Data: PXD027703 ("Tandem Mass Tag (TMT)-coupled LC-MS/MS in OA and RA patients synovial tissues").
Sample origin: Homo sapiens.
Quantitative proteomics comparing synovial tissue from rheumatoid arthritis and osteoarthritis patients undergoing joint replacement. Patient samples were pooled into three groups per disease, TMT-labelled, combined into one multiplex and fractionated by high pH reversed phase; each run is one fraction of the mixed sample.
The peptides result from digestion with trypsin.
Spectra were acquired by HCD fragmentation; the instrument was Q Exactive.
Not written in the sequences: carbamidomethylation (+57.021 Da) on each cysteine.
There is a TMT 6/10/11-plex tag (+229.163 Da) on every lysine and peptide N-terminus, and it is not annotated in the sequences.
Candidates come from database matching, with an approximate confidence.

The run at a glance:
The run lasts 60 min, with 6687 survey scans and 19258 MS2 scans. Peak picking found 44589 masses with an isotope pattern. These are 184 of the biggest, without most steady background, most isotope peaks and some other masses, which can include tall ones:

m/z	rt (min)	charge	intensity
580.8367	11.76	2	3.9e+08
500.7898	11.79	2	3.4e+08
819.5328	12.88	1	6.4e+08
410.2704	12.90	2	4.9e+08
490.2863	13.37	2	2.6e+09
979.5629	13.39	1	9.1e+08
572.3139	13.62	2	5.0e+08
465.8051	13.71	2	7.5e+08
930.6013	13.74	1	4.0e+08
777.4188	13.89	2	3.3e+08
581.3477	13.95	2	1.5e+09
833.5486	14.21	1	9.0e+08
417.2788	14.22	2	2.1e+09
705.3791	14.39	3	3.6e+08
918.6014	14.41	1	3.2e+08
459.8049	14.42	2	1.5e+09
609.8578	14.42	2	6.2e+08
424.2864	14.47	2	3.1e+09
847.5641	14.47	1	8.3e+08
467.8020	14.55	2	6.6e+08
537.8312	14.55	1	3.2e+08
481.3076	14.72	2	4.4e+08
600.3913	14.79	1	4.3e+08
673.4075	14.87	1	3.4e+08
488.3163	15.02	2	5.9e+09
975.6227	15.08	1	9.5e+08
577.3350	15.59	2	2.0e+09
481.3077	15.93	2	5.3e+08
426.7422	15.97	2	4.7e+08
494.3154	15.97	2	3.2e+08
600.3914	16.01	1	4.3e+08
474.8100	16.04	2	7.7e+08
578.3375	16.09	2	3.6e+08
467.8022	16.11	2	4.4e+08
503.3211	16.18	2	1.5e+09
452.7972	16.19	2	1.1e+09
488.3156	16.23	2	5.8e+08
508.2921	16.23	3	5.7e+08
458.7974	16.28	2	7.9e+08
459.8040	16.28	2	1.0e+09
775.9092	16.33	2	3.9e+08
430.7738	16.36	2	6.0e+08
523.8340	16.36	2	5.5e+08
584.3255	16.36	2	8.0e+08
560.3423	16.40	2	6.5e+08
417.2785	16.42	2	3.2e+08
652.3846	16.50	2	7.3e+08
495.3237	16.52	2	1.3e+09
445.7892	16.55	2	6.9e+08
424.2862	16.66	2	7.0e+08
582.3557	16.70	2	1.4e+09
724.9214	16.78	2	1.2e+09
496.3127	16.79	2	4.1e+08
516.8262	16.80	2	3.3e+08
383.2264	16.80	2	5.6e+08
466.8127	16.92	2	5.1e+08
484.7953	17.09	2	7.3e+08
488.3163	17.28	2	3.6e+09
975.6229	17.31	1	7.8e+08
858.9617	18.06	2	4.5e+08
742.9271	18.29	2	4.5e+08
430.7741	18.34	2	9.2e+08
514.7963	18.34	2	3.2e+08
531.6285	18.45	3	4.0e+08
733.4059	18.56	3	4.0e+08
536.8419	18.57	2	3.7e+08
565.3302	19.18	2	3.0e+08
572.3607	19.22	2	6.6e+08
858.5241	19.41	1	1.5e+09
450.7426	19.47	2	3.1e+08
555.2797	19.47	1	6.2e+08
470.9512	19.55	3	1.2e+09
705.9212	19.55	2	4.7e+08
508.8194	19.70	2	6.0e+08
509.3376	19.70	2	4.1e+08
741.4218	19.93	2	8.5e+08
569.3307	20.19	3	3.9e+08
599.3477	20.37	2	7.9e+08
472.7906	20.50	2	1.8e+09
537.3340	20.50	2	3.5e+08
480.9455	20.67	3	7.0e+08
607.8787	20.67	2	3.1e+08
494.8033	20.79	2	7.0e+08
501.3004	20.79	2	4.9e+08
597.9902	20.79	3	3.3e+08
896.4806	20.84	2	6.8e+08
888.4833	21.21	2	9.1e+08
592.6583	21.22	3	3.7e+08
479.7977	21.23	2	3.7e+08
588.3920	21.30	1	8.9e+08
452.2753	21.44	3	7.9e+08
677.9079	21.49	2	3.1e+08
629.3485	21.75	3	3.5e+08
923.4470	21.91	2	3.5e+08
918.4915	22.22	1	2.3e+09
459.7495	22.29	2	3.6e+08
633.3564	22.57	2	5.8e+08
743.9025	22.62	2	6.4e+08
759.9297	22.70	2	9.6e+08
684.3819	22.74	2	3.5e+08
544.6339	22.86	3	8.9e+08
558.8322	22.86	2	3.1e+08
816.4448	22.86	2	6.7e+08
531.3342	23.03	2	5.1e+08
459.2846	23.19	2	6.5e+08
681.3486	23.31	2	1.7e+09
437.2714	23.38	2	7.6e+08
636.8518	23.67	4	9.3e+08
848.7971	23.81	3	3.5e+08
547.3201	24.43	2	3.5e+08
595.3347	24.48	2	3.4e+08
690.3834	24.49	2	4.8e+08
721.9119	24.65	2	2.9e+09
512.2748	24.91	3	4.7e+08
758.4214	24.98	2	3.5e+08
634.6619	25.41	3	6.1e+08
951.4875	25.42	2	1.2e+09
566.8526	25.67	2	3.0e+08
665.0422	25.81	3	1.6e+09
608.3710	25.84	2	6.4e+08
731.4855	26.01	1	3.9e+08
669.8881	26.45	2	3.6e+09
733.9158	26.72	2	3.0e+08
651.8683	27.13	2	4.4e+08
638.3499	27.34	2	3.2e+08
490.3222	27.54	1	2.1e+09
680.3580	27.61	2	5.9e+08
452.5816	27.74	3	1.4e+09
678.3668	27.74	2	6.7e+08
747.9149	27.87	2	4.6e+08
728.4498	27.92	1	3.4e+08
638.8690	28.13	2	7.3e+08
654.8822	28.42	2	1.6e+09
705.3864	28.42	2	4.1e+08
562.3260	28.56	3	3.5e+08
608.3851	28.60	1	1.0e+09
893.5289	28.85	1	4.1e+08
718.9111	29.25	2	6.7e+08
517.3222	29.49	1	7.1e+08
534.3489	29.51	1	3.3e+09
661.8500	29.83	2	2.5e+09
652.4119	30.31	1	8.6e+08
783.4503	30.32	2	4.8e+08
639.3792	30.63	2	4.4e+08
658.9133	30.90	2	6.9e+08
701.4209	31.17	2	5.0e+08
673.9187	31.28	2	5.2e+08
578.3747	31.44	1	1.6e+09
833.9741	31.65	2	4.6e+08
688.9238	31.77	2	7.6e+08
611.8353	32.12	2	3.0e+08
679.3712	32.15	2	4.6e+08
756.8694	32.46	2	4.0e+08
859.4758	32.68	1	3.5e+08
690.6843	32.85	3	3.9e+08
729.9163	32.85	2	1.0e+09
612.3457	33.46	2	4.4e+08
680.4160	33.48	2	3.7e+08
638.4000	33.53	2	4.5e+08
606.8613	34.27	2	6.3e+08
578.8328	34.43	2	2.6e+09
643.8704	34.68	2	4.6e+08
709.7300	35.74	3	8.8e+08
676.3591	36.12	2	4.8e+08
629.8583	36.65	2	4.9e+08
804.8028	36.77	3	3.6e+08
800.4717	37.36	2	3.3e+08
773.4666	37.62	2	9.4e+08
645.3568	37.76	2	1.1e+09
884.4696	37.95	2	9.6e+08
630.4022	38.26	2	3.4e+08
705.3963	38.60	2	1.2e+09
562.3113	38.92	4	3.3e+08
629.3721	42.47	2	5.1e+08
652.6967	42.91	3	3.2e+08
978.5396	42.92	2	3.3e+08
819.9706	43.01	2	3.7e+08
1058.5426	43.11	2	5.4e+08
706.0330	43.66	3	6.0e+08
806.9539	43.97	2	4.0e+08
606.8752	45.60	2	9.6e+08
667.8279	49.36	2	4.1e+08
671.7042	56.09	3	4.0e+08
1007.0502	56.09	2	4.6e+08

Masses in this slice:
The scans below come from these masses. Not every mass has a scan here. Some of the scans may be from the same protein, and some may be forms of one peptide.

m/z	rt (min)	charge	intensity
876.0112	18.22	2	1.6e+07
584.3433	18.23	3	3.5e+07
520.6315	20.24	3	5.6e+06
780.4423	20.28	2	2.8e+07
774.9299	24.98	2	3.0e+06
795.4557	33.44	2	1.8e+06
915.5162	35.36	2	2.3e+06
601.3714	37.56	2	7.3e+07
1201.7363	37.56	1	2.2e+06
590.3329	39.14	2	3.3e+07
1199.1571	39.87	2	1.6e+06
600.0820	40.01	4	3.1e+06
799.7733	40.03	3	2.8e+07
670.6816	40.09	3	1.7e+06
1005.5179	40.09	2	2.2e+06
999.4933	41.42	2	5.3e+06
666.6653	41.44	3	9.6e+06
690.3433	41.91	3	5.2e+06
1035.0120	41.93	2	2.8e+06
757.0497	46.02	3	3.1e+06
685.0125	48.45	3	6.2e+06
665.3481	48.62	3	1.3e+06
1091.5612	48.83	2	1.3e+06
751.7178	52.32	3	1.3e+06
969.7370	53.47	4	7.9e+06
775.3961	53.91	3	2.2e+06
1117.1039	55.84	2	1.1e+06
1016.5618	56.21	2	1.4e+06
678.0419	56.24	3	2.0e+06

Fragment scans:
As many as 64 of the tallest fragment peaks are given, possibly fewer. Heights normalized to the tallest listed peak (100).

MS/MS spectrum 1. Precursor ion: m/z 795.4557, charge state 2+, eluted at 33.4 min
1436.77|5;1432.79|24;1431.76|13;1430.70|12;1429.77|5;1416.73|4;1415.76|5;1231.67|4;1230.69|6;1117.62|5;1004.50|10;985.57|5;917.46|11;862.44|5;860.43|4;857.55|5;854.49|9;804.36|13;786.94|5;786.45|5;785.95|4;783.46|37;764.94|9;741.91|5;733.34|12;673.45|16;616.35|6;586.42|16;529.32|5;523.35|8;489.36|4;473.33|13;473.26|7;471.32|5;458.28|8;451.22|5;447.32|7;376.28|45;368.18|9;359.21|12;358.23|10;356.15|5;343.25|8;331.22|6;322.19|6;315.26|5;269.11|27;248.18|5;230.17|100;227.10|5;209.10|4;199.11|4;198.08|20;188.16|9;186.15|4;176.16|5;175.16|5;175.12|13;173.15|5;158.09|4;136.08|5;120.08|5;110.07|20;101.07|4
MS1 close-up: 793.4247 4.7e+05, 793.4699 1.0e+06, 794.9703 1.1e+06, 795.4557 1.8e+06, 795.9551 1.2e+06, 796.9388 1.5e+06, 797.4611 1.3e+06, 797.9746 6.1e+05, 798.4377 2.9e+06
Possible peptides:
1. ENMEAISPLK: very strong
From: Actin-like protein 6A (ACTL6A, O96019)
Assigned peaks:
* 230.17 = whole tag
* 331.22 = a1
* 359.21 = b1
* 376.28 = y1
* 473.26 = b2
* 489.36 = y2
* 586.42 = y3
* 616.35 = y9(2+)
* 673.45 = y4
* 733.34 = b4
* 786.45 = prec-18(2+)
* 786.94 = prec-17(2+)
* 804.36 = b5
* 857.55 = y6
* 917.46 = b6
* 1004.50 = b7
* 1231.67 = y9

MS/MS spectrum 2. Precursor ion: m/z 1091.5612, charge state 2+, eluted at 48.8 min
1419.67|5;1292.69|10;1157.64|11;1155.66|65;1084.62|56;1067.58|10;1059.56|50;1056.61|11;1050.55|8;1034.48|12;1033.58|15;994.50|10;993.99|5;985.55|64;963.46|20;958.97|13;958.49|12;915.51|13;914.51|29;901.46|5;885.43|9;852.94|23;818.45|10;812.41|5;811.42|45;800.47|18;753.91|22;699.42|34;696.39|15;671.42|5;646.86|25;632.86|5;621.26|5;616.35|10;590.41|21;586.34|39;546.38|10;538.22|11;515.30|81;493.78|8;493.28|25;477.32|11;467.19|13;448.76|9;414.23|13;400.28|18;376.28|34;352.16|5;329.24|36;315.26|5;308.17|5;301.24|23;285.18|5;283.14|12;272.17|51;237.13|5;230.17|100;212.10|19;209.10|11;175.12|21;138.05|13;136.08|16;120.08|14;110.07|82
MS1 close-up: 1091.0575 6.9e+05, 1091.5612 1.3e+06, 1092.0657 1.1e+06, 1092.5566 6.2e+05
Possible peptides:
1. VADALTNAVAHVDDM[Oxidation]PNAL: strong
From: Hemoglobin subunit alpha (HBA1, P69905) (or a close relative)
Assigned peaks:
* 110.07 = H immonium
* 209.10 = int(AH)
* 212.10 = int(PN)
* 230.17 = whole tag
* 237.13 = int(HV)
* 283.14 = int(PNA)
* 301.24 = a1
* 308.17 = int(VAH)
* 329.24 = b1
* 352.16 = int(HVD)
* 400.28 = b2
* 414.23 = y4
* 467.19 = int(HVDD)
* 515.30 = b3
* 586.34 = b4
* 646.86 = b11(2+)
* 671.42 = a5
* 696.39 = b12(2+)
* 699.42 = b5
* 753.91 = b13(2+)
* 800.47 = b6
* 811.42 = b14(2+)
* 914.51 = b7
* 963.46 = y9-64
* 985.55 = b8
* 1059.56 = prec-64(2+)
* 1084.62 = b9
* 1155.66 = b10

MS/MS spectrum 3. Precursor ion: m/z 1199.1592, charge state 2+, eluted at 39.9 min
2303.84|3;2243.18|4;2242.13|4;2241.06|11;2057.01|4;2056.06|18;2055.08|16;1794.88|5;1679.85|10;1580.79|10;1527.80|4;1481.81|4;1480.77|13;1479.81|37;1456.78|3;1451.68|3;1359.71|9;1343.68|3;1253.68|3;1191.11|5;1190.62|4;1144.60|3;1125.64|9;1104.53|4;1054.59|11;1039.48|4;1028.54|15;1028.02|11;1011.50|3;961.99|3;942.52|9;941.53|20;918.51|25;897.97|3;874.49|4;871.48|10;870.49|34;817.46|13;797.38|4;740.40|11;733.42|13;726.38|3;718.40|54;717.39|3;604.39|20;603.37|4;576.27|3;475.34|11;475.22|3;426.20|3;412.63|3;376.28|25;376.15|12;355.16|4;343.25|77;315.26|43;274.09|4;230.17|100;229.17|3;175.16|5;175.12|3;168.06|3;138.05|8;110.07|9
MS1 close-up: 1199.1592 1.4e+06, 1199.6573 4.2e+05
Possible peptides:
1. LPYDVTPEQALAHEEVK: very strong
From: Ras GTPase-activating-like protein IQGAP1 (IQGAP1, P46940)
Assigned peaks:
* 110.07 = H immonium
* 230.17 = whole tag
* 315.26 = a1
* 343.25 = b1
* 355.16 = int(PEQ)
* 376.15 = int(PYD)
* 376.28 = y1
* 426.20 = int(PEQA)
* 475.22 = int(PYDV)
* 475.34 = y2
* 576.27 = int(PYDVT)
* 603.37 = b3
* 604.39 = y3
* 718.40 = b4
* 733.42 = y4
* 740.40 = y11(2+)
* 817.46 = b5
* 870.49 = y5
* 897.97 = y14(2+)
* 918.51 = b6
* 941.53 = y6
* 961.99 = b15(2+)
* 1028.02 = y16(2+)
* 1054.59 = y7
* 1125.64 = y8
* 1144.60 = b8
* 1253.68 = y9
* 1343.68 = b10
* 1456.78 = b11
* 1479.81 = y11
* 1527.80 = b12
* 2055.08 = y16

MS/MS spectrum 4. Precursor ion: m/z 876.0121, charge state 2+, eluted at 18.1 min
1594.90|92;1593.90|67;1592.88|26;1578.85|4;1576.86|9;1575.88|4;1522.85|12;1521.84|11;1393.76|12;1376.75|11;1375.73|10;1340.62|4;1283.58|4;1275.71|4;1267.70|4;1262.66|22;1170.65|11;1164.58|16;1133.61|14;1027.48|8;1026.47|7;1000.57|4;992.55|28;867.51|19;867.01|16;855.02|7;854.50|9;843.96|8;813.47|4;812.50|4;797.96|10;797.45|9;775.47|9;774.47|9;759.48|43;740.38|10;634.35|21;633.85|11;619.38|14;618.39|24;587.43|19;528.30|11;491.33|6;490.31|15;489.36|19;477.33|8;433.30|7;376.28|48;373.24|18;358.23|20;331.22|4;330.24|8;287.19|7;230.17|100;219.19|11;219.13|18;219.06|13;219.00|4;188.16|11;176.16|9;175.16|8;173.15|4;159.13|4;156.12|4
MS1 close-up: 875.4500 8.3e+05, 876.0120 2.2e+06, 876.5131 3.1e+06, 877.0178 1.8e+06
Possible peptides:
1. KGDSSAEELK: very strong
From: Large ribosomal subunit protein eL13 (RPL13, P26373)
Assigned peaks:
* 230.17 = whole tag
* 376.28 = y1
* 489.36 = y2
* 587.43 = b1
* 759.48 = b3
* 867.01 = prec-18(2+)
* 867.51 = prec-17(2+)
* 992.55 = y7
* 1133.61 = b7
* 1164.58 = y9
* 1262.66 = b8
* 1375.73 = b9
* 1376.75 = b9 isotope

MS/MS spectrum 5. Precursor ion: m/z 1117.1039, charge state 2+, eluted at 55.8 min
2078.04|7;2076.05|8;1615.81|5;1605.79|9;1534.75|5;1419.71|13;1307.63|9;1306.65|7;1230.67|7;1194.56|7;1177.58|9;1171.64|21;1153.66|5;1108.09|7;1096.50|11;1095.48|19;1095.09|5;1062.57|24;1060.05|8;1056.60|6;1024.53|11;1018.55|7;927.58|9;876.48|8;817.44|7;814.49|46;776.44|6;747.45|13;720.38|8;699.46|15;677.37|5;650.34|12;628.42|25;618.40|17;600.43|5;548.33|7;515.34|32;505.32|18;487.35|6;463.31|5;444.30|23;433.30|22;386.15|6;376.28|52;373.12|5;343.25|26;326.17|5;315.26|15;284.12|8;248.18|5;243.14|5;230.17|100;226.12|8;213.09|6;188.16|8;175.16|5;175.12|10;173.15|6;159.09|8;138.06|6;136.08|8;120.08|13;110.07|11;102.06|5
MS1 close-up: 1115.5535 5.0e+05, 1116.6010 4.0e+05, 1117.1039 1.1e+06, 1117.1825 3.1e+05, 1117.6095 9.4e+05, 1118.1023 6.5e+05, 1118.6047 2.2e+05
Possible peptides:
1. LTALADLEDWEELEK: very strong
From: Vacuolar protein sorting-associated protein 16 homolog (VPS16, Q9H269)
Assigned peaks:
* 102.06 = E immonium
* 159.09 = W immonium
* 230.17 = whole tag
* 243.14 = int(LE)
* 315.26 = a1
* 343.25 = b1
* 376.28 = y1
* 444.30 = b2
* 487.35 = a3
* 505.32 = y2
* 515.34 = b3
* 600.43 = a4
* 618.40 = y3
* 628.42 = b4
* 699.46 = b5
* 747.45 = y4
* 814.49 = b6
* 876.48 = y5
* 927.58 = b7
* 1056.60 = b8
* 1062.57 = y6
* 1108.09 = prec-18(2+)
* 1171.64 = b9
* 1177.58 = y7
* 1306.65 = y8
* 1419.71 = y9
* 1534.75 = y10
* 1605.79 = y11
* 1615.81 = b12

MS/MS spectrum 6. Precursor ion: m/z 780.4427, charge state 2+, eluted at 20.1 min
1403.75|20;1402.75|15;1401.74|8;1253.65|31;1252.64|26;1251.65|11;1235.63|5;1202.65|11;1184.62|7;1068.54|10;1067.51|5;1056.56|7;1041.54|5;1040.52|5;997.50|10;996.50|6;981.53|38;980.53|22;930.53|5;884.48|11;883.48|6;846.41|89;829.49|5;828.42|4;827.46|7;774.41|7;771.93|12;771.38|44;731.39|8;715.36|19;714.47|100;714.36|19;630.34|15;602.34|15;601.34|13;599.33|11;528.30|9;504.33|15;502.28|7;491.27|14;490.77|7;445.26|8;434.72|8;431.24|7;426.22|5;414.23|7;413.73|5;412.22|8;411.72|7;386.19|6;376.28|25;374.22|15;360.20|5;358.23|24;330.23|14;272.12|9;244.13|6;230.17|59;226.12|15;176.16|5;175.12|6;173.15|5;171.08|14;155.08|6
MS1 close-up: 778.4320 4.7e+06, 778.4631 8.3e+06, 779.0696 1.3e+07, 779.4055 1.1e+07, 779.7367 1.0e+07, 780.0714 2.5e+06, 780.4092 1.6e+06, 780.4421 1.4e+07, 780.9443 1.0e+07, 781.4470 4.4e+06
Possible peptides:
1. QSGQTDPLQK: very strong
From: Ras GTPase-activating-like protein IQGAP1 (IQGAP1, P46940)
Assigned peaks:
* 230.17 = whole tag
* 330.23 = a1
* 358.23 = b1
* 376.28 = y1
* 445.26 = b2
* 502.28 = b3
* 504.33 = y2
* 602.34 = a4
* 630.34 = b4
* 714.36 = b5-17
* 714.47 = y4
* 731.39 = b5
* 771.93 = prec-17(2+)
* 829.49 = y5
* 846.41 = b6
* 1056.56 = b8
* 1184.62 = b9
* 1202.65 = y9

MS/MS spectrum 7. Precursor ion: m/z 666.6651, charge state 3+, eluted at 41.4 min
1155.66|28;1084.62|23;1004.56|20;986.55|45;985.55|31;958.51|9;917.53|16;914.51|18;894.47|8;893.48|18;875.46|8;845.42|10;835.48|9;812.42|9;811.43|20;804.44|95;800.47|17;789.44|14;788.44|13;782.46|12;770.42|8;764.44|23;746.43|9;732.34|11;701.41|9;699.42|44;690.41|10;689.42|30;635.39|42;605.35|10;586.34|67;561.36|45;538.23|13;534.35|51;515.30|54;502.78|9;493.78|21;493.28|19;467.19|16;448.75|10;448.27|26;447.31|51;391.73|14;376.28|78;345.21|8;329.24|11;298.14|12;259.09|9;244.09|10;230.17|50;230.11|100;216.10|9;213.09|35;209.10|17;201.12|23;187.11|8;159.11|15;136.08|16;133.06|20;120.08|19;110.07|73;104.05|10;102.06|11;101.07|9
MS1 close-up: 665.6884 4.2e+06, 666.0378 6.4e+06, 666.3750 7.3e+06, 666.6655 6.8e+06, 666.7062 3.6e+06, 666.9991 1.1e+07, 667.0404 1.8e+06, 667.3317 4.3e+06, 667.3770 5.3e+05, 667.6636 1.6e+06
Against scan 2, the neutral mass is about 184.13 Da lighter. Shared peaks include that scan's b4, b5, b6, b7, b8, b9, b10 and b14(2+).
Possible peptides:
1. VADALTNAVAHVDDM[Oxidation]PN: very strong
From: Hemoglobin subunit alpha (HBA1, P69905) (or a close relative)
Assigned peaks:
* 104.05 = M immonium
* 110.07 = H immonium
* 133.06 = y1
* 213.09 = y2-17
* 230.11 = y2
* 230.17 = whole tag
* 329.24 = b1
* 467.19 = int(HVDD)
* 515.30 = b3
* 586.34 = b4
* 699.42 = b5
* 782.46 = b6-18
* 800.47 = b6
* 811.43 = b14(2+)
* 914.51 = b7
* 985.55 = b8
* 1084.62 = b9
* 1155.66 = b10

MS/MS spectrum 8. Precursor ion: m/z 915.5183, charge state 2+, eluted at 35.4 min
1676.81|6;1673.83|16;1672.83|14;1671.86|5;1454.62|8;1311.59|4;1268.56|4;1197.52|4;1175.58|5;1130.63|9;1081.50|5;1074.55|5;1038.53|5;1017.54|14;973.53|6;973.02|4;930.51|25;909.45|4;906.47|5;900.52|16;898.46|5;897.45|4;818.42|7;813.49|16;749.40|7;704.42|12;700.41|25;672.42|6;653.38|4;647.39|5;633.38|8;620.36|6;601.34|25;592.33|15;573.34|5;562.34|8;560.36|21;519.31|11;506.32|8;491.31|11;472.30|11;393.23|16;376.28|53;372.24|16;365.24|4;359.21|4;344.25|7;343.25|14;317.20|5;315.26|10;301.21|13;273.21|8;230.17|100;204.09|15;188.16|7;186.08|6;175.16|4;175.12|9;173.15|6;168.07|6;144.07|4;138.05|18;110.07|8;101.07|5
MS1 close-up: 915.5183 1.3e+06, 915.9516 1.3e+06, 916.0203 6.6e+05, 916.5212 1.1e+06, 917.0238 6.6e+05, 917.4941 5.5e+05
Possible peptides:
1. IEEVLSPEGSPSK: very strong
From: Gamma-adducin (ADD3, Q9UEY8)
Assigned peaks:
* 230.17 = whole tag
* 315.26 = a1
* 343.25 = b1
* 376.28 = y1
* 472.30 = b2
* 560.36 = y3
* 573.34 = a3
* 601.34 = b3
* 647.39 = y4
* 700.41 = b4
* 704.42 = y5
* 813.49 = b5
* 900.52 = b6
* 930.51 = y7
* 1017.54 = y8
* 1130.63 = y9

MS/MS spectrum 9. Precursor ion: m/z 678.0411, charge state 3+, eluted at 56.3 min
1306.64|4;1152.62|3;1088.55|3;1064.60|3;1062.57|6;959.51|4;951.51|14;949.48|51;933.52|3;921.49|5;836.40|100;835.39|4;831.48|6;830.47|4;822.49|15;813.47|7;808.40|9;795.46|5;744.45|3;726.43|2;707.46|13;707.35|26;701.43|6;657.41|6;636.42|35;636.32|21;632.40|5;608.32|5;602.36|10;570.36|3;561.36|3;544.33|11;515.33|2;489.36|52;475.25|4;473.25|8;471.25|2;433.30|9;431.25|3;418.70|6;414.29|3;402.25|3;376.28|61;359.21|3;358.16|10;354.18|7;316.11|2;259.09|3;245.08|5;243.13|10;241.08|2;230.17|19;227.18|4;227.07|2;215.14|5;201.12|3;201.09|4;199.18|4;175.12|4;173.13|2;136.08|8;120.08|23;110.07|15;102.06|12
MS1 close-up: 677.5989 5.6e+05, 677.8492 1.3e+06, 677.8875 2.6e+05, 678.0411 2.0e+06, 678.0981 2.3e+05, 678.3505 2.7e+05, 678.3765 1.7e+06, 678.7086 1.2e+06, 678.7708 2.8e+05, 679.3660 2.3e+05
Possible peptides:
1. NSLISSLEEEVSILNR: strong
From: Nuclear mitotic apparatus protein 1 (NUMA1, Q14980)
Assigned peaks:
* 102.06 = E immonium
* 175.12 = y1
* 230.17 = whole tag
* 402.25 = y3
* 431.25 = b2
* 515.33 = y4
* 544.33 = b3
* 602.36 = y5
* 657.41 = b4
* 701.43 = y6
* 726.43 = b5-18
* 744.45 = b5
* 813.47 = b6-18
* 830.47 = y7
* 831.48 = b6
* 959.51 = y8
* 1088.55 = y9

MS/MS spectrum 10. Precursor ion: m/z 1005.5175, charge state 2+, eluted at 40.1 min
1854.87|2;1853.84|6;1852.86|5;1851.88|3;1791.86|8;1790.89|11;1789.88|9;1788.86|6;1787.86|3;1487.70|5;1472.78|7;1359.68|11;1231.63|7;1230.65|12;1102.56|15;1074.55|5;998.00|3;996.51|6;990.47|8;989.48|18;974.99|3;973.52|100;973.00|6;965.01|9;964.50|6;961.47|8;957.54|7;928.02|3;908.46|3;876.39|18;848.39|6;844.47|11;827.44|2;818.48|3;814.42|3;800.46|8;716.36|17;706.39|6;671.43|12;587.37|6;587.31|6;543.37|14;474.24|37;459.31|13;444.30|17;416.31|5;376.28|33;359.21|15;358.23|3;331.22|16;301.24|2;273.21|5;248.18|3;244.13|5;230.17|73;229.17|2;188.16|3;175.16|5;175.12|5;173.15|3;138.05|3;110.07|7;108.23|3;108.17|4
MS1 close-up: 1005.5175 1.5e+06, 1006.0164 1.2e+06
Possible peptides:
1. EDLECLIQEQM[Oxidation]K: very strong
From: Gamma-adducin (ADD3, Q9UEY8)
Assigned peaks:
* 230.17 = whole tag
* 331.22 = a1
* 359.21 = b1
* 376.28 = y1
* 459.31 = y2-64
* 474.24 = b2
* 587.31 = b3
* 587.37 = y3-64
* 716.36 = b4
* 844.47 = y5-64
* 848.39 = a5
* 876.39 = b5
* 908.46 = y5
* 973.52 = prec-64(2+)
* 989.48 = b6
* 996.51 = prec-18(2+)
* 1102.56 = b7
* 1359.68 = b9
* 1487.70 = b10

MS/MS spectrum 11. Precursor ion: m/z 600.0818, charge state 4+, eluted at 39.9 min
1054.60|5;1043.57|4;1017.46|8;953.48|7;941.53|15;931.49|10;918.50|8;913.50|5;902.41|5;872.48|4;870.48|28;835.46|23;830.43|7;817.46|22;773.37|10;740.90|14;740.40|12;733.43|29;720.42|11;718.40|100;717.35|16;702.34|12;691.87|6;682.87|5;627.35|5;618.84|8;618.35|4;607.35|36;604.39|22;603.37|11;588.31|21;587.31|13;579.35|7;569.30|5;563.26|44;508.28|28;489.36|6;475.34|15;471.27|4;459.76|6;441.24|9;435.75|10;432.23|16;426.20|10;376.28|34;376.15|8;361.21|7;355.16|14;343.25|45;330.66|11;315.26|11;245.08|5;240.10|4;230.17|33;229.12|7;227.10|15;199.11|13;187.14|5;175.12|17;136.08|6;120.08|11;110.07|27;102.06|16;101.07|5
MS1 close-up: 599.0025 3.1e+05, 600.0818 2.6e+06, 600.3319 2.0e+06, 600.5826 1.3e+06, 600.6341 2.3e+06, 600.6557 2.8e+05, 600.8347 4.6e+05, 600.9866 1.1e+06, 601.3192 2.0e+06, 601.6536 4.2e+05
The same neutral mass as scan 3, at another charge and at about the same time. Shared peaks include that scan's b5, y1, y2, y3, y4, y5, y6 and y11(2+).
Possible peptides:
1. LPYDVTPEQALAHEEVK: very strong
From: Ras GTPase-activating-like protein IQGAP1 (IQGAP1, P46940)
Assigned peaks:
* 101.07 = Q immonium
* 102.06 = E immonium
* 110.07 = H immonium
* 136.08 = Y immonium
* 199.11 = int(TP)
* 227.10 = int(PE)
* 229.12 = int(EV)
* 230.17 = whole tag
* 315.26 = a1
* 343.25 = b1
* 355.16 = int(PEQ)
* 376.15 = int(PYD)
* 376.28 = y1
* 426.20 = int(PEQA)
* 435.75 = y5(2+)
* 471.27 = y6(2+)
* 475.34 = y2
* 603.37 = b3
* 604.39 = y3
* 618.35 = y9-18(2+)
* 618.84 = y9-17(2+)
* 627.35 = y9(2+)
* 682.87 = y10-18(2+)
* 691.87 = y10(2+)
* 718.40 = b4
* 733.43 = y4
* 740.40 = y11(2+)
* 740.90 = y11(2+) isotope
* 817.46 = b5
* 870.48 = y5
* 941.53 = y6

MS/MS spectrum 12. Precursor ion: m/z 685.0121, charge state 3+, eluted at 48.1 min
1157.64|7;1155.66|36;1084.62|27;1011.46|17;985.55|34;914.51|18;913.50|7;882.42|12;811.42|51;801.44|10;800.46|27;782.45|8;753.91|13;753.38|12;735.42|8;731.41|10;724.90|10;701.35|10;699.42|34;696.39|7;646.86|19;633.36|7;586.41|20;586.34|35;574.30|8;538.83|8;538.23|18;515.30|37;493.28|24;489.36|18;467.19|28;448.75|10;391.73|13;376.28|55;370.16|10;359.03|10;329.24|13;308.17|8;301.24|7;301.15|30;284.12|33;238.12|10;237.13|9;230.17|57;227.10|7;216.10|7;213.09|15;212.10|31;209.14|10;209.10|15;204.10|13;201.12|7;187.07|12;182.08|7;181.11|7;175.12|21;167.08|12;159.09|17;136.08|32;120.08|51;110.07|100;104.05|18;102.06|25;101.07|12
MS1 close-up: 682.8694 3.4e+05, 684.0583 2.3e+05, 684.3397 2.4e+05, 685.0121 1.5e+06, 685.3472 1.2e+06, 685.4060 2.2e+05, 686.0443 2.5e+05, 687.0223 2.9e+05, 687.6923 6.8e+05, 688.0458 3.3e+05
Against scan 7, the neutral mass is about 55.04 Da heavier. Recurring here: that scan's b3, b4, b5, b7, b8, b9, b10 and b14(2+).
Possible peptides:
1. VADALTNAVAHVDDMPNA: very strong
From: Hemoglobin subunit alpha (HBA1, P69905) (or a close relative)
Assigned peaks:
* 104.05 = M immonium
* 110.07 = H immonium
* 181.11 = int(AH-28)
* 187.07 = y2-17
* 204.10 = y2
* 209.10 = int(AH)
* 209.14 = int(HV-28)
* 212.10 = int(PN)
* 216.10 = int(TN)
* 230.17 = whole tag
* 237.13 = int(HV)
* 284.12 = y3-17
* 301.15 = y3
* 301.24 = a1
* 308.17 = int(VAH)
* 329.24 = b1
* 467.19 = int(HVDD)
* 515.30 = b3
* 586.34 = b4
* 646.86 = b11(2+)
* 696.39 = b12(2+)
* 699.42 = b5
* 753.91 = b13(2+)
* 782.45 = b6-18
* 811.42 = b14(2+)
* 914.51 = b7
* 985.55 = b8
* 1084.62 = b9
* 1155.66 = b10

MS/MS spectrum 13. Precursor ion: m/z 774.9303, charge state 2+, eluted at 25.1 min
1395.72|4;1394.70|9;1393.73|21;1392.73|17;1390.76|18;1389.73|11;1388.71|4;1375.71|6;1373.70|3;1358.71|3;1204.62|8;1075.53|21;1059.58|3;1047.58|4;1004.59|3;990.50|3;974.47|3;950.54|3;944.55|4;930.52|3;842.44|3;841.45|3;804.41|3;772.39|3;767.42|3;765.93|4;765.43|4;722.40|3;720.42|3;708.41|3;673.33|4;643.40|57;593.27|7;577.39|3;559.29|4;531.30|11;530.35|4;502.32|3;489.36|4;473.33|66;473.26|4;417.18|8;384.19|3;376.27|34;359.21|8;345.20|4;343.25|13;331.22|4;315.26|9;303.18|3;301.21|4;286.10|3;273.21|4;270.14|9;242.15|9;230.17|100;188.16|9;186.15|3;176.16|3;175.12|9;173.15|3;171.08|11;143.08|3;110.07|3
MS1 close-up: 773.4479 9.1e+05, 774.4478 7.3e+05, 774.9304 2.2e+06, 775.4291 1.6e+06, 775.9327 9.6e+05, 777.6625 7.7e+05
Possible peptides:
1. ATEICVGDPK as its M+1 isotope: very strong
From: Granzyme H (GZMH, P20718)
Assigned peaks:
* 230.17 = whole tag
* 273.21 = a1
* 301.21 = b1
* 376.27 = y1
* 473.33 = y2
* 531.30 = b3
* 804.41 = b5
* 1075.53 = b8

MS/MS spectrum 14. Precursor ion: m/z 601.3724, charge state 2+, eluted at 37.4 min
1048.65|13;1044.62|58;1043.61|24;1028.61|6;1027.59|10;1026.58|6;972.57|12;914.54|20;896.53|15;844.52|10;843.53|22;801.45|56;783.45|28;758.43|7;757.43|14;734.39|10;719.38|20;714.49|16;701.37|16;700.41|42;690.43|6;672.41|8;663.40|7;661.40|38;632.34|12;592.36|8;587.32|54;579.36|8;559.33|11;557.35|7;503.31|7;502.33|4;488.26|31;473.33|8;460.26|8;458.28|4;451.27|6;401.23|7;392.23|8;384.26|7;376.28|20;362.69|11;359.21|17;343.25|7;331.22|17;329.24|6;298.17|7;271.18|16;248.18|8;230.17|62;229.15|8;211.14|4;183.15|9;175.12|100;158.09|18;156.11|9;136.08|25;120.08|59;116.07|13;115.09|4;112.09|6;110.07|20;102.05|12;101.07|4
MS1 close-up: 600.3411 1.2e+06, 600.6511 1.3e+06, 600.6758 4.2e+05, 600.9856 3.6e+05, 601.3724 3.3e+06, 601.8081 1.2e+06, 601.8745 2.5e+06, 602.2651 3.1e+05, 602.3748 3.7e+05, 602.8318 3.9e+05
Possible peptides:
1. EEVITLIR: very strong
From: Ras GTPase-activating-like protein IQGAP1 (IQGAP1, P46940)
Assigned peaks:
* 102.05 = E immonium
* 112.09 = R-17 immonium
* 158.09 = y1-17
* 175.12 = y1
* 230.17 = whole tag
* 271.18 = y2-17
* 331.22 = a1
* 359.21 = b1
* 384.26 = y3-17
* 460.26 = a2
* 488.26 = b2
* 502.33 = y4
* 559.33 = a3
* 587.32 = b3
* 592.36 = prec-18(2+)
* 672.41 = a4
* 700.41 = b4
* 714.49 = y6
* 783.45 = b5-18
* 801.45 = b5
* 843.53 = y7
* 896.53 = b6-18
* 914.54 = b6

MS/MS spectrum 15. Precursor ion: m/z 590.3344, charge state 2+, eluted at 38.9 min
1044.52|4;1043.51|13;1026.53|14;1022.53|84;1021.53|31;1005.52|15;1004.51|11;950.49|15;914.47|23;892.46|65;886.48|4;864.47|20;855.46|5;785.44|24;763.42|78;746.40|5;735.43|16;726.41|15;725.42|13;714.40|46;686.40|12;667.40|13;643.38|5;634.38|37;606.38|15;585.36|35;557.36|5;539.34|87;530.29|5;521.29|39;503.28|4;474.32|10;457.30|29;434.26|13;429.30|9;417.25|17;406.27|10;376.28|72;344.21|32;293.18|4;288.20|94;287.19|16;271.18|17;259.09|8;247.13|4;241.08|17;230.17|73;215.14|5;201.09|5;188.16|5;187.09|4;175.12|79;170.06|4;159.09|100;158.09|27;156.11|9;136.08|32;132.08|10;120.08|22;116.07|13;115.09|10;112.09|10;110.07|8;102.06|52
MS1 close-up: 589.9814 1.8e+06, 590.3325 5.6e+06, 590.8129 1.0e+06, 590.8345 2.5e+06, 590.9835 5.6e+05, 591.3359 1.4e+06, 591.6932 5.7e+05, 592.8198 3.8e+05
Possible peptides:
1. GFSLEELR: very strong
From: Large ribosomal subunit protein eL13 (RPL13, P26373)
Assigned peaks:
* 102.06 = E immonium
* 112.09 = R-17 immonium
* 120.08 = F immonium
* 158.09 = y1-17
* 175.12 = y1
* 230.17 = whole tag
* 271.18 = y2-17
* 287.19 = b1
* 288.20 = y2
* 406.27 = a2
* 417.25 = y3
* 434.26 = b2
* 503.28 = b3-18
* 521.29 = b3
* 606.38 = a4
* 634.38 = b4
* 746.40 = y6
* 763.42 = b5
* 864.47 = a6
* 892.46 = b6
Likely co-fragmented peptide: NLQEAEEWYK/3 at m/z 589.98, with y1 376.28, b2 457.30, y2 539.34, b3 585.36, b4 714.40, y3 725.42, b5 785.44, b6 914.47

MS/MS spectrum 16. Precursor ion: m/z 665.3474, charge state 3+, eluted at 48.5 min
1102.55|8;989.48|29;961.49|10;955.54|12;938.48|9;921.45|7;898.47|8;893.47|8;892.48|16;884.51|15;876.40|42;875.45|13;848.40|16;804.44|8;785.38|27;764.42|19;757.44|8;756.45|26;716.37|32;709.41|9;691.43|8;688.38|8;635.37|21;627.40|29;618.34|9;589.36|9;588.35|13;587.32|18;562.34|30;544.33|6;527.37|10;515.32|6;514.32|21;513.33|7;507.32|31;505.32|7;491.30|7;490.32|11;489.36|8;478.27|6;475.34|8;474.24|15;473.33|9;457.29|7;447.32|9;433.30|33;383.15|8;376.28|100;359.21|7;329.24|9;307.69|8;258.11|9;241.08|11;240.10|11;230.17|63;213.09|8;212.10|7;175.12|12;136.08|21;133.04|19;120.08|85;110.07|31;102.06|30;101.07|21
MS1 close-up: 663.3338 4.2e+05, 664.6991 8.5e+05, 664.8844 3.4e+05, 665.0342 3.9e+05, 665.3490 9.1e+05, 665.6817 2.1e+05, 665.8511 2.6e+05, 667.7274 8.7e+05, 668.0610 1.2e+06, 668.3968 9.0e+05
Relative to scan 10, the neutral mass is about 16.00 Da lighter. The peaks in common include scan 10's b1, b2, b3, b4, b5, b6, b7 and y1. Moved by the same mass: scan 10's y5 to 892.48.
Possible peptides:
1. EDLECLIQEQMK: very strong
From: Gamma-adducin (ADD3, Q9UEY8)
Assigned peaks:
* 101.07 = Q immonium
* 102.06 = E immonium
* 133.04 = C(cam) immonium
* 230.17 = whole tag
* 359.21 = b1
* 376.28 = y1
* 474.24 = b2
* 507.32 = y2
* 587.32 = b3
* 618.34 = y3-17
* 635.37 = y3
* 716.37 = b4
* 764.42 = y4
* 848.40 = a5
* 875.45 = y5-17
* 876.40 = b5
* 892.48 = y5
* 961.49 = a6
* 989.48 = b6
* 1102.55 = b7
Likely co-fragmented peptide: VQGLEQAVDNFEGK/3 at m/z 664.70, with y2 433.30, b2 457.29, b3 514.32, y3 562.34, b4 627.40, y4 709.41, b5 756.45, y6 938.48, b7 955.54

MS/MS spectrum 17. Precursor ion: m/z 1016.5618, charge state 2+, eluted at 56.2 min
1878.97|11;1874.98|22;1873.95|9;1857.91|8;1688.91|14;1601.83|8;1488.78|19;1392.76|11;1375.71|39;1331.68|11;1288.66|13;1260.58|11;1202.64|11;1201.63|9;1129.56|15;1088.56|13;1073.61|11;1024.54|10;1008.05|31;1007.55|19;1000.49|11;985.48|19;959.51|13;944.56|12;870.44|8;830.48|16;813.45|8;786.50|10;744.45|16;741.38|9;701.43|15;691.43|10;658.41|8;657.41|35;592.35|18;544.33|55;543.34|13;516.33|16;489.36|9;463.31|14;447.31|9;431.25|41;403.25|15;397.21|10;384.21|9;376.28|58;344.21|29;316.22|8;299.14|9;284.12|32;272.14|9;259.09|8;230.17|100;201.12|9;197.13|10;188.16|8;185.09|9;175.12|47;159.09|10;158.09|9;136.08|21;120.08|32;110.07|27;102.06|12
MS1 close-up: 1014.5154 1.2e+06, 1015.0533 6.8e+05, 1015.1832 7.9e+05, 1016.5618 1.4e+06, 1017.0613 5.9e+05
Same neutral mass as scan 9, at another charge and at about the same time. The peaks in common include that scan's b3, b4, b5, y1, y6, y7, y8 and y9.
Possible peptides:
1. NSLISSLEEEVSILNR: very strong
From: Nuclear mitotic apparatus protein 1 (NUMA1, Q14980)
Assigned peaks:
* 102.06 = E immonium
* 158.09 = y1-17
* 175.12 = y1
* 201.12 = int(SL)
* 230.17 = whole tag
* 259.09 = int(EE)
* 272.14 = y2-17
* 316.22 = a1
* 344.21 = b1
* 403.25 = a2
* 431.25 = b2
* 516.33 = a3
* 544.33 = b3
* 657.41 = b4
* 701.43 = y6
* 744.45 = b5
* 813.45 = b6-18
* 830.48 = y7
* 944.56 = b7
* 959.51 = y8
* 1007.55 = prec-18(2+)
* 1008.05 = prec-17(2+)
* 1073.61 = b8
* 1088.56 = y9
* 1201.63 = y10
* 1202.64 = b9
* 1288.66 = y11
* 1331.68 = b10
* 1375.71 = y12
* 1488.78 = y13
* 1688.91 = y15

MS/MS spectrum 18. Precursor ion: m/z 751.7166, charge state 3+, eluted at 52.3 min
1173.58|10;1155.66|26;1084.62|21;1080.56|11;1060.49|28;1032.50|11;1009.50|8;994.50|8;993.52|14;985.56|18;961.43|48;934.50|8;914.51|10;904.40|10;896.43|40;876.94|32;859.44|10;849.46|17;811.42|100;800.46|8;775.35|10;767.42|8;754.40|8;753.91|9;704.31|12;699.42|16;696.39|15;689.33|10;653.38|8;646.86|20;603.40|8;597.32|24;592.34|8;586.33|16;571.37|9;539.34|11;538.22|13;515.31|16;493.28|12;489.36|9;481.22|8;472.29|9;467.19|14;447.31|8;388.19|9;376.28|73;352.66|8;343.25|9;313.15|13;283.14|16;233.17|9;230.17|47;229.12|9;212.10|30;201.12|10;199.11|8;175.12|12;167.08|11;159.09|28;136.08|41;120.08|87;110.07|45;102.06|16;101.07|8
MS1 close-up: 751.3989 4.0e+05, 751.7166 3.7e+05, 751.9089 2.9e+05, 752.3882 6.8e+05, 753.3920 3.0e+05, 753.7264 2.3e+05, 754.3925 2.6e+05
Compared with scan 12, this peptide measures about 200.11 Da heavier. Recurring here: scan 12's b7, b8, b9, b10, b11(2+), b12(2+), b13(2+) and b14(2+).
Possible peptides:
1. VADALTNAVAHVDDMPNALS: very strong
From: Hemoglobin subunit alpha (HBA1, P69905) (or a close relative)
Assigned peaks:
* 110.07 = H immonium
* 201.12 = y2-18
* 230.17 = whole tag
* 283.14 = int(PNA)
* 467.19 = int(HVDD)
* 515.31 = b3
* 586.33 = b4
* 646.86 = b11(2+)
* 696.39 = b12(2+)
* 699.42 = b5
* 753.91 = b13(2+)
* 800.46 = b6
* 811.42 = b14(2+)
* 876.94 = b15(2+)
* 914.51 = b7
* 961.43 = y9
* 985.56 = b8
* 1009.50 = b18-17(2+)
* 1084.62 = b9
* 1155.66 = b10

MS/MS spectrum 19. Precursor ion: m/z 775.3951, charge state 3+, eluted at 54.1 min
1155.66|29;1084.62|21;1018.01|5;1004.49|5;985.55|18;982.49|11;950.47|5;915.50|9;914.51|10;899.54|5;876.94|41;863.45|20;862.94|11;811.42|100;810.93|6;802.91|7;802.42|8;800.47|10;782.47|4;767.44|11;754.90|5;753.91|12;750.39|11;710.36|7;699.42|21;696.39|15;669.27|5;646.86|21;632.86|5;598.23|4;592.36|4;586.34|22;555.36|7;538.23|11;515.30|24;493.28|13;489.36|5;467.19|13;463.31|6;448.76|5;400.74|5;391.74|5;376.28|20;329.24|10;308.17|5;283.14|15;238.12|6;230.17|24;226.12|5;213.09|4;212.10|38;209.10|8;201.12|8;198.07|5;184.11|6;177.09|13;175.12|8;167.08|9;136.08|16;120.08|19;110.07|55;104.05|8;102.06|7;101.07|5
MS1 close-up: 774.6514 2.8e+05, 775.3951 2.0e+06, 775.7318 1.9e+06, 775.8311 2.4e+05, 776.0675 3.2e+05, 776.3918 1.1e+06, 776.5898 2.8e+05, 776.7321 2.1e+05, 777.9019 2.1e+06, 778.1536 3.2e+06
Against scan 18, this peptide measures about 71.04 Da heavier. Recurring here: scan 18's b8, b9, b10, b11(2+), b12(2+), b13(2+), b14(2+) and b15(2+).
Possible peptides:
1. VADALTNAVAHVDDMPNALSA: very strong
From: Hemoglobin subunit alpha (HBA1, P69905) (or a close relative)
Assigned peaks:
* 104.05 = M immonium
* 110.07 = H immonium
* 177.09 = y2
* 184.11 = int(PN-28)
* 201.12 = int(LS)
* 209.10 = int(AH)
* 212.10 = int(PN)
* 230.17 = whole tag
* 283.14 = int(PNA)
* 308.17 = int(VAH)
* 329.24 = b1
* 467.19 = int(HVDD)
* 515.30 = b3
* 586.34 = b4
* 646.86 = b11(2+)
* 696.39 = b12(2+)
* 699.42 = b5
* 753.91 = b13(2+)
* 800.47 = b6
* 802.42 = b14-18(2+)
* 802.91 = b14-17(2+)
* 811.42 = b14(2+)
* 876.94 = b15(2+)
* 914.51 = b7
* 982.49 = b17(2+)
* 985.55 = b8
* 1018.01 = b18(2+)
* 1084.62 = b9
* 1155.66 = b10

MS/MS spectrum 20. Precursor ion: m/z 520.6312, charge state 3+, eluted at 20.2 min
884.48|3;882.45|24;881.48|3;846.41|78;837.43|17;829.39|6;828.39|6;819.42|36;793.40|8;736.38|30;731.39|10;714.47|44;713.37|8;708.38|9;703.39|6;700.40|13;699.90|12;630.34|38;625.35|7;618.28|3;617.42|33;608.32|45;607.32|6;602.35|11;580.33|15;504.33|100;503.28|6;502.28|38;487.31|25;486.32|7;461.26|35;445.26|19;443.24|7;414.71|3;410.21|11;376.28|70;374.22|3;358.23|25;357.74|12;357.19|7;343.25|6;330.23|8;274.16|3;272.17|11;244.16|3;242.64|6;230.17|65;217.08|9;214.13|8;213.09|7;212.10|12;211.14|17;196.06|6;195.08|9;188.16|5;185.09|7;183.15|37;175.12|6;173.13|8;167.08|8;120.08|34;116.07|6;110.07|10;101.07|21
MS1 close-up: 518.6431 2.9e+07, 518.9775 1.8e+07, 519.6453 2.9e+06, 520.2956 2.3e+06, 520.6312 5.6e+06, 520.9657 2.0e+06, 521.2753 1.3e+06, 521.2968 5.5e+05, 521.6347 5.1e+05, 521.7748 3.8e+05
Same neutral mass as scan 6, in a different charge state and at about the same time. Shared peaks include that scan's b2, b3, b4, b5, b6, y1, y2 and y4.
Possible peptides:
1. QSGQTDPLQK: very strong
From: Ras GTPase-activating-like protein IQGAP1 (IQGAP1, P46940)
Assigned peaks:
* 101.07 = Q immonium
* 183.15 = int(PL-28)
* 185.09 = int(DP-28)
* 211.14 = int(PL)
* 213.09 = int(DP)
* 217.08 = int(TD)
* 230.17 = whole tag
* 244.16 = y2-17(2+)
* 330.23 = a1
* 357.74 = y4(2+)
* 358.23 = b1
* 376.28 = y1
* 445.26 = b2
* 487.31 = y2-17
* 502.28 = b3
* 504.33 = y2
* 602.35 = a4
* 617.42 = y3
* 630.34 = b4
* 703.39 = a5
* 713.37 = b5-18
* 714.47 = y4
* 731.39 = b5
* 829.39 = b6-17
* 846.41 = b6

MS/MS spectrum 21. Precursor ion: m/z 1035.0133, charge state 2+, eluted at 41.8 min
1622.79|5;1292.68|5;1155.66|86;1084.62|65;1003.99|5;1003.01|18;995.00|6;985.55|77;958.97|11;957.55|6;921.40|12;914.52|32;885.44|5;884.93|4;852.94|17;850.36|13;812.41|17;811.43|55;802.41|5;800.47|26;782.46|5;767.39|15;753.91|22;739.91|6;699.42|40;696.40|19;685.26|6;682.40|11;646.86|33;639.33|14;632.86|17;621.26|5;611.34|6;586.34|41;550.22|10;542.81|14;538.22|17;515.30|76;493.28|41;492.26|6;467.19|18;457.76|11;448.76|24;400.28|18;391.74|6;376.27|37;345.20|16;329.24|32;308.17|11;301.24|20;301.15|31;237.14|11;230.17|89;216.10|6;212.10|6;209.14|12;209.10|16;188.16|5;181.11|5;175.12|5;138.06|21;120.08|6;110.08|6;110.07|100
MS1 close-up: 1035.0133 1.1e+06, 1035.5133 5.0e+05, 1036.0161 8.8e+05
Relative to scan 12, the neutral mass is about 16.00 Da heavier. The peaks in common include that scan's b8, b9, b10, b11(2+), b12(2+), b13(2+), b14(2+) and y3.
Possible peptides:
1. VADALTNAVAHVDDM[Oxidation]PNA: very strong
From: Hemoglobin subunit alpha (HBA1, P69905) (or a close relative)
Assigned peaks:
* 110.07 = H immonium
* 181.11 = int(AH-28)
* 209.10 = int(AH)
* 209.14 = int(HV-28)
* 212.10 = int(PN)
* 216.10 = int(TN)
* 230.17 = whole tag
* 237.14 = int(HV)
* 301.15 = y3
* 301.24 = a1
* 308.17 = int(VAH)
* 329.24 = b1
* 400.28 = b2
* 467.19 = int(HVDD)
* 515.30 = b3
* 586.34 = b4
* 646.86 = b11(2+)
* 696.40 = b12(2+)
* 699.42 = b5
* 753.91 = b13(2+)
* 782.46 = b6-18
* 800.47 = b6
* 811.43 = b14(2+)
* 914.52 = b7
* 957.55 = a8
* 985.55 = b8
* 1003.01 = prec-64(2+)
* 1084.62 = b9
* 1155.66 = b10

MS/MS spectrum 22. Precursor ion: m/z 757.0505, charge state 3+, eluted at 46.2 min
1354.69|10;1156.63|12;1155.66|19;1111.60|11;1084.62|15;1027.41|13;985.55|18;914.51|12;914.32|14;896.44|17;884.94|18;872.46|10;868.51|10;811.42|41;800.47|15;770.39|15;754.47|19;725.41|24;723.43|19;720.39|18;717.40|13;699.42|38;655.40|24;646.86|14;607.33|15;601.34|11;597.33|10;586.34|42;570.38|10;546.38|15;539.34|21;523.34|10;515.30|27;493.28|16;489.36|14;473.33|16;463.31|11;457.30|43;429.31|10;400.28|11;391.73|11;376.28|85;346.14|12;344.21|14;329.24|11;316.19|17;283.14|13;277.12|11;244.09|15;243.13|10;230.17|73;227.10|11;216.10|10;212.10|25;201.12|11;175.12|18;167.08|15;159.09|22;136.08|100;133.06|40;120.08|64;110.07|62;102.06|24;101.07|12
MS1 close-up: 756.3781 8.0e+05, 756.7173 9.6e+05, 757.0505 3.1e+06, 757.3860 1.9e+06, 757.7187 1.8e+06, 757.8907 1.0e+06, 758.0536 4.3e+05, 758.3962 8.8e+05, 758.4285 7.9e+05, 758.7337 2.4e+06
Against scan 18, this peptide measures about 16.00 Da heavier. The peaks in common include scan 18's b4, b5, b6, b8, b9, b10, b11(2+) and b14(2+). Moved by the same mass, divided by the ion's charge: scan 18's b15(2+) to 884.94.
Possible peptides:
1. VADALTNAVAHVDDM[Oxidation]PNALS: very strong
From: Hemoglobin subunit alpha (HBA1, P69905) (or a close relative)
Assigned peaks:
* 110.07 = H immonium
* 201.12 = y2-18
* 230.17 = whole tag
* 283.14 = int(PNA)
* 329.24 = b1
* 400.28 = b2
* 515.30 = b3
* 586.34 = b4
* 646.86 = b11(2+)
* 699.42 = b5
* 800.47 = b6
* 811.42 = b14(2+)
* 884.94 = b15(2+)
* 985.55 = b8
* 1084.62 = b9
* 1155.66 = b10

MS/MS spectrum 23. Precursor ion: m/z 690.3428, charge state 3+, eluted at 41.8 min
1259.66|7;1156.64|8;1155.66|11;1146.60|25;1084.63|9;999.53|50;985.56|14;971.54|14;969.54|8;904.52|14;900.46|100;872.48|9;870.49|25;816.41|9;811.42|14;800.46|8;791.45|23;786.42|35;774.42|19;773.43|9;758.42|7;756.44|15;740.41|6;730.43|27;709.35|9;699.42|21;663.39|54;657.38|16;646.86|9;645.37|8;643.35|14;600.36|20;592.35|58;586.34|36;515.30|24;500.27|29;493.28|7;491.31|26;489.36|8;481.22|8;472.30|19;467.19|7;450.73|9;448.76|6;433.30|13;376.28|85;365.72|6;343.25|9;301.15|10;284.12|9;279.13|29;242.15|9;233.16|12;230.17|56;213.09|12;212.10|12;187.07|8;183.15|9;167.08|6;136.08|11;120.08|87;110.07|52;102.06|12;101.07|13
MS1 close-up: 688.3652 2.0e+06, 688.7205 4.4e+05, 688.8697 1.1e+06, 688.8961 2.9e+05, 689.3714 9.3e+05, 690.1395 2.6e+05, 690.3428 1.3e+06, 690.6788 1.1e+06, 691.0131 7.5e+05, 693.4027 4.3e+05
Same neutral mass as scan 21, in a different charge state and at about the same time. Shared peaks include scan 21's b5, b6, b8, b9, b10, b11(2+), b14(2+) and y3.
Possible peptides:
1. VADALTNAVAHVDDM[Oxidation]PNA: very strong
From: Hemoglobin subunit alpha (HBA1, P69905) (or a close relative)
Assigned peaks:
* 110.07 = H immonium
* 187.07 = y2-17
* 230.17 = whole tag
* 284.12 = y3-17
* 301.15 = y3
* 515.30 = b3
* 586.34 = b4
* 646.86 = b11(2+)
* 699.42 = b5
* 800.46 = b6
* 811.42 = b14(2+)
* 985.56 = b8
* 1084.63 = b9
* 1155.66 = b10

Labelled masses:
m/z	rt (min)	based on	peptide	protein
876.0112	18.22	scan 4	KGDSSAEELK	RPL13
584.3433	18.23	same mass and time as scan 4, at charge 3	KGDSSAEELK	RPL13
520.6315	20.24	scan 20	QSGQTDPLQK	IQGAP1
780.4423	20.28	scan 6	QSGQTDPLQK	IQGAP1
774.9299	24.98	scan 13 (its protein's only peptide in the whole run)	ATEICVGDPK as its M+1 isotope	GZMH (rests on one peptide)
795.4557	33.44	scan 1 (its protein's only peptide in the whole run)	ENMEAISPLK	ACTL6A (rests on one peptide)
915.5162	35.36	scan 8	IEEVLSPEGSPSK	ADD3
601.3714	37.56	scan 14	EEVITLIR	IQGAP1
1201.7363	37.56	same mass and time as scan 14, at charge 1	EEVITLIR	IQGAP1
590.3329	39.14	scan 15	GFSLEELR	RPL13
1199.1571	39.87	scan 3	LPYDVTPEQALAHEEVK	IQGAP1
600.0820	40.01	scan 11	LPYDVTPEQALAHEEVK	IQGAP1
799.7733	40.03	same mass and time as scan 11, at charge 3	LPYDVTPEQALAHEEVK	IQGAP1
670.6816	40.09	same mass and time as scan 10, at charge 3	EDLECLIQEQM[Oxidation]K	ADD3
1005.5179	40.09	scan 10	EDLECLIQEQM[Oxidation]K	ADD3
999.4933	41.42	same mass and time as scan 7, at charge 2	VADALTNAVAHVDDM[Oxidation]PN	HBA1 (or a close relative)
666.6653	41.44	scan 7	VADALTNAVAHVDDM[Oxidation]PN	HBA1 (or a close relative)
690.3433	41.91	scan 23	VADALTNAVAHVDDM[Oxidation]PNA	HBA1 (or a close relative)
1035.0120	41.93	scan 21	VADALTNAVAHVDDM[Oxidation]PNA	HBA1 (or a close relative)
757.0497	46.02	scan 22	VADALTNAVAHVDDM[Oxidation]PNALS	HBA1 (or a close relative)
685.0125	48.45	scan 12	VADALTNAVAHVDDMPNA	HBA1 (or a close relative)
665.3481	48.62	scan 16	EDLECLIQEQMK	ADD3
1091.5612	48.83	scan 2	VADALTNAVAHVDDM[Oxidation]PNAL	HBA1 (or a close relative)
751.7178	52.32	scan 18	VADALTNAVAHVDDMPNALS	HBA1 (or a close relative)
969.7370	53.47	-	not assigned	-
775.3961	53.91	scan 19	VADALTNAVAHVDDMPNALSA	HBA1 (or a close relative)
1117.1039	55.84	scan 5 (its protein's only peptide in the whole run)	LTALADLEDWEELEK	VPS16 (rests on one peptide)
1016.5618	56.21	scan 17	NSLISSLEEEVSILNR	NUMA1
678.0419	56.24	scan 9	NSLISSLEEEVSILNR	NUMA1

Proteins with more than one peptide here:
- Scans 2, 7, 12, 18, 19, 21, 22 and 23: 5 peptides of Hemoglobin subunit alpha (HBA1, P69905). These scans cover residues 63-83 of its 142 residues.
- Scans 3, 6, 11, 14 and 20: 3 peptides of Ras GTPase-activating-like protein IQGAP1 (IQGAP1, P46940). These scans cover residues 359-368, 894-901 and 1112-1128 of its 1657 residues.
- Scans 4 and 15: 2 peptides of Large ribosomal subunit protein eL13 (RPL13, P26373). These scans cover residues 75-82 and 136-145 of its 211 residues.
- Scans 8, 10 and 16: 2 peptides of Gamma-adducin (ADD3, Q9UEY8). These scans cover residues 69-80 and 668-680 of its 706 residues.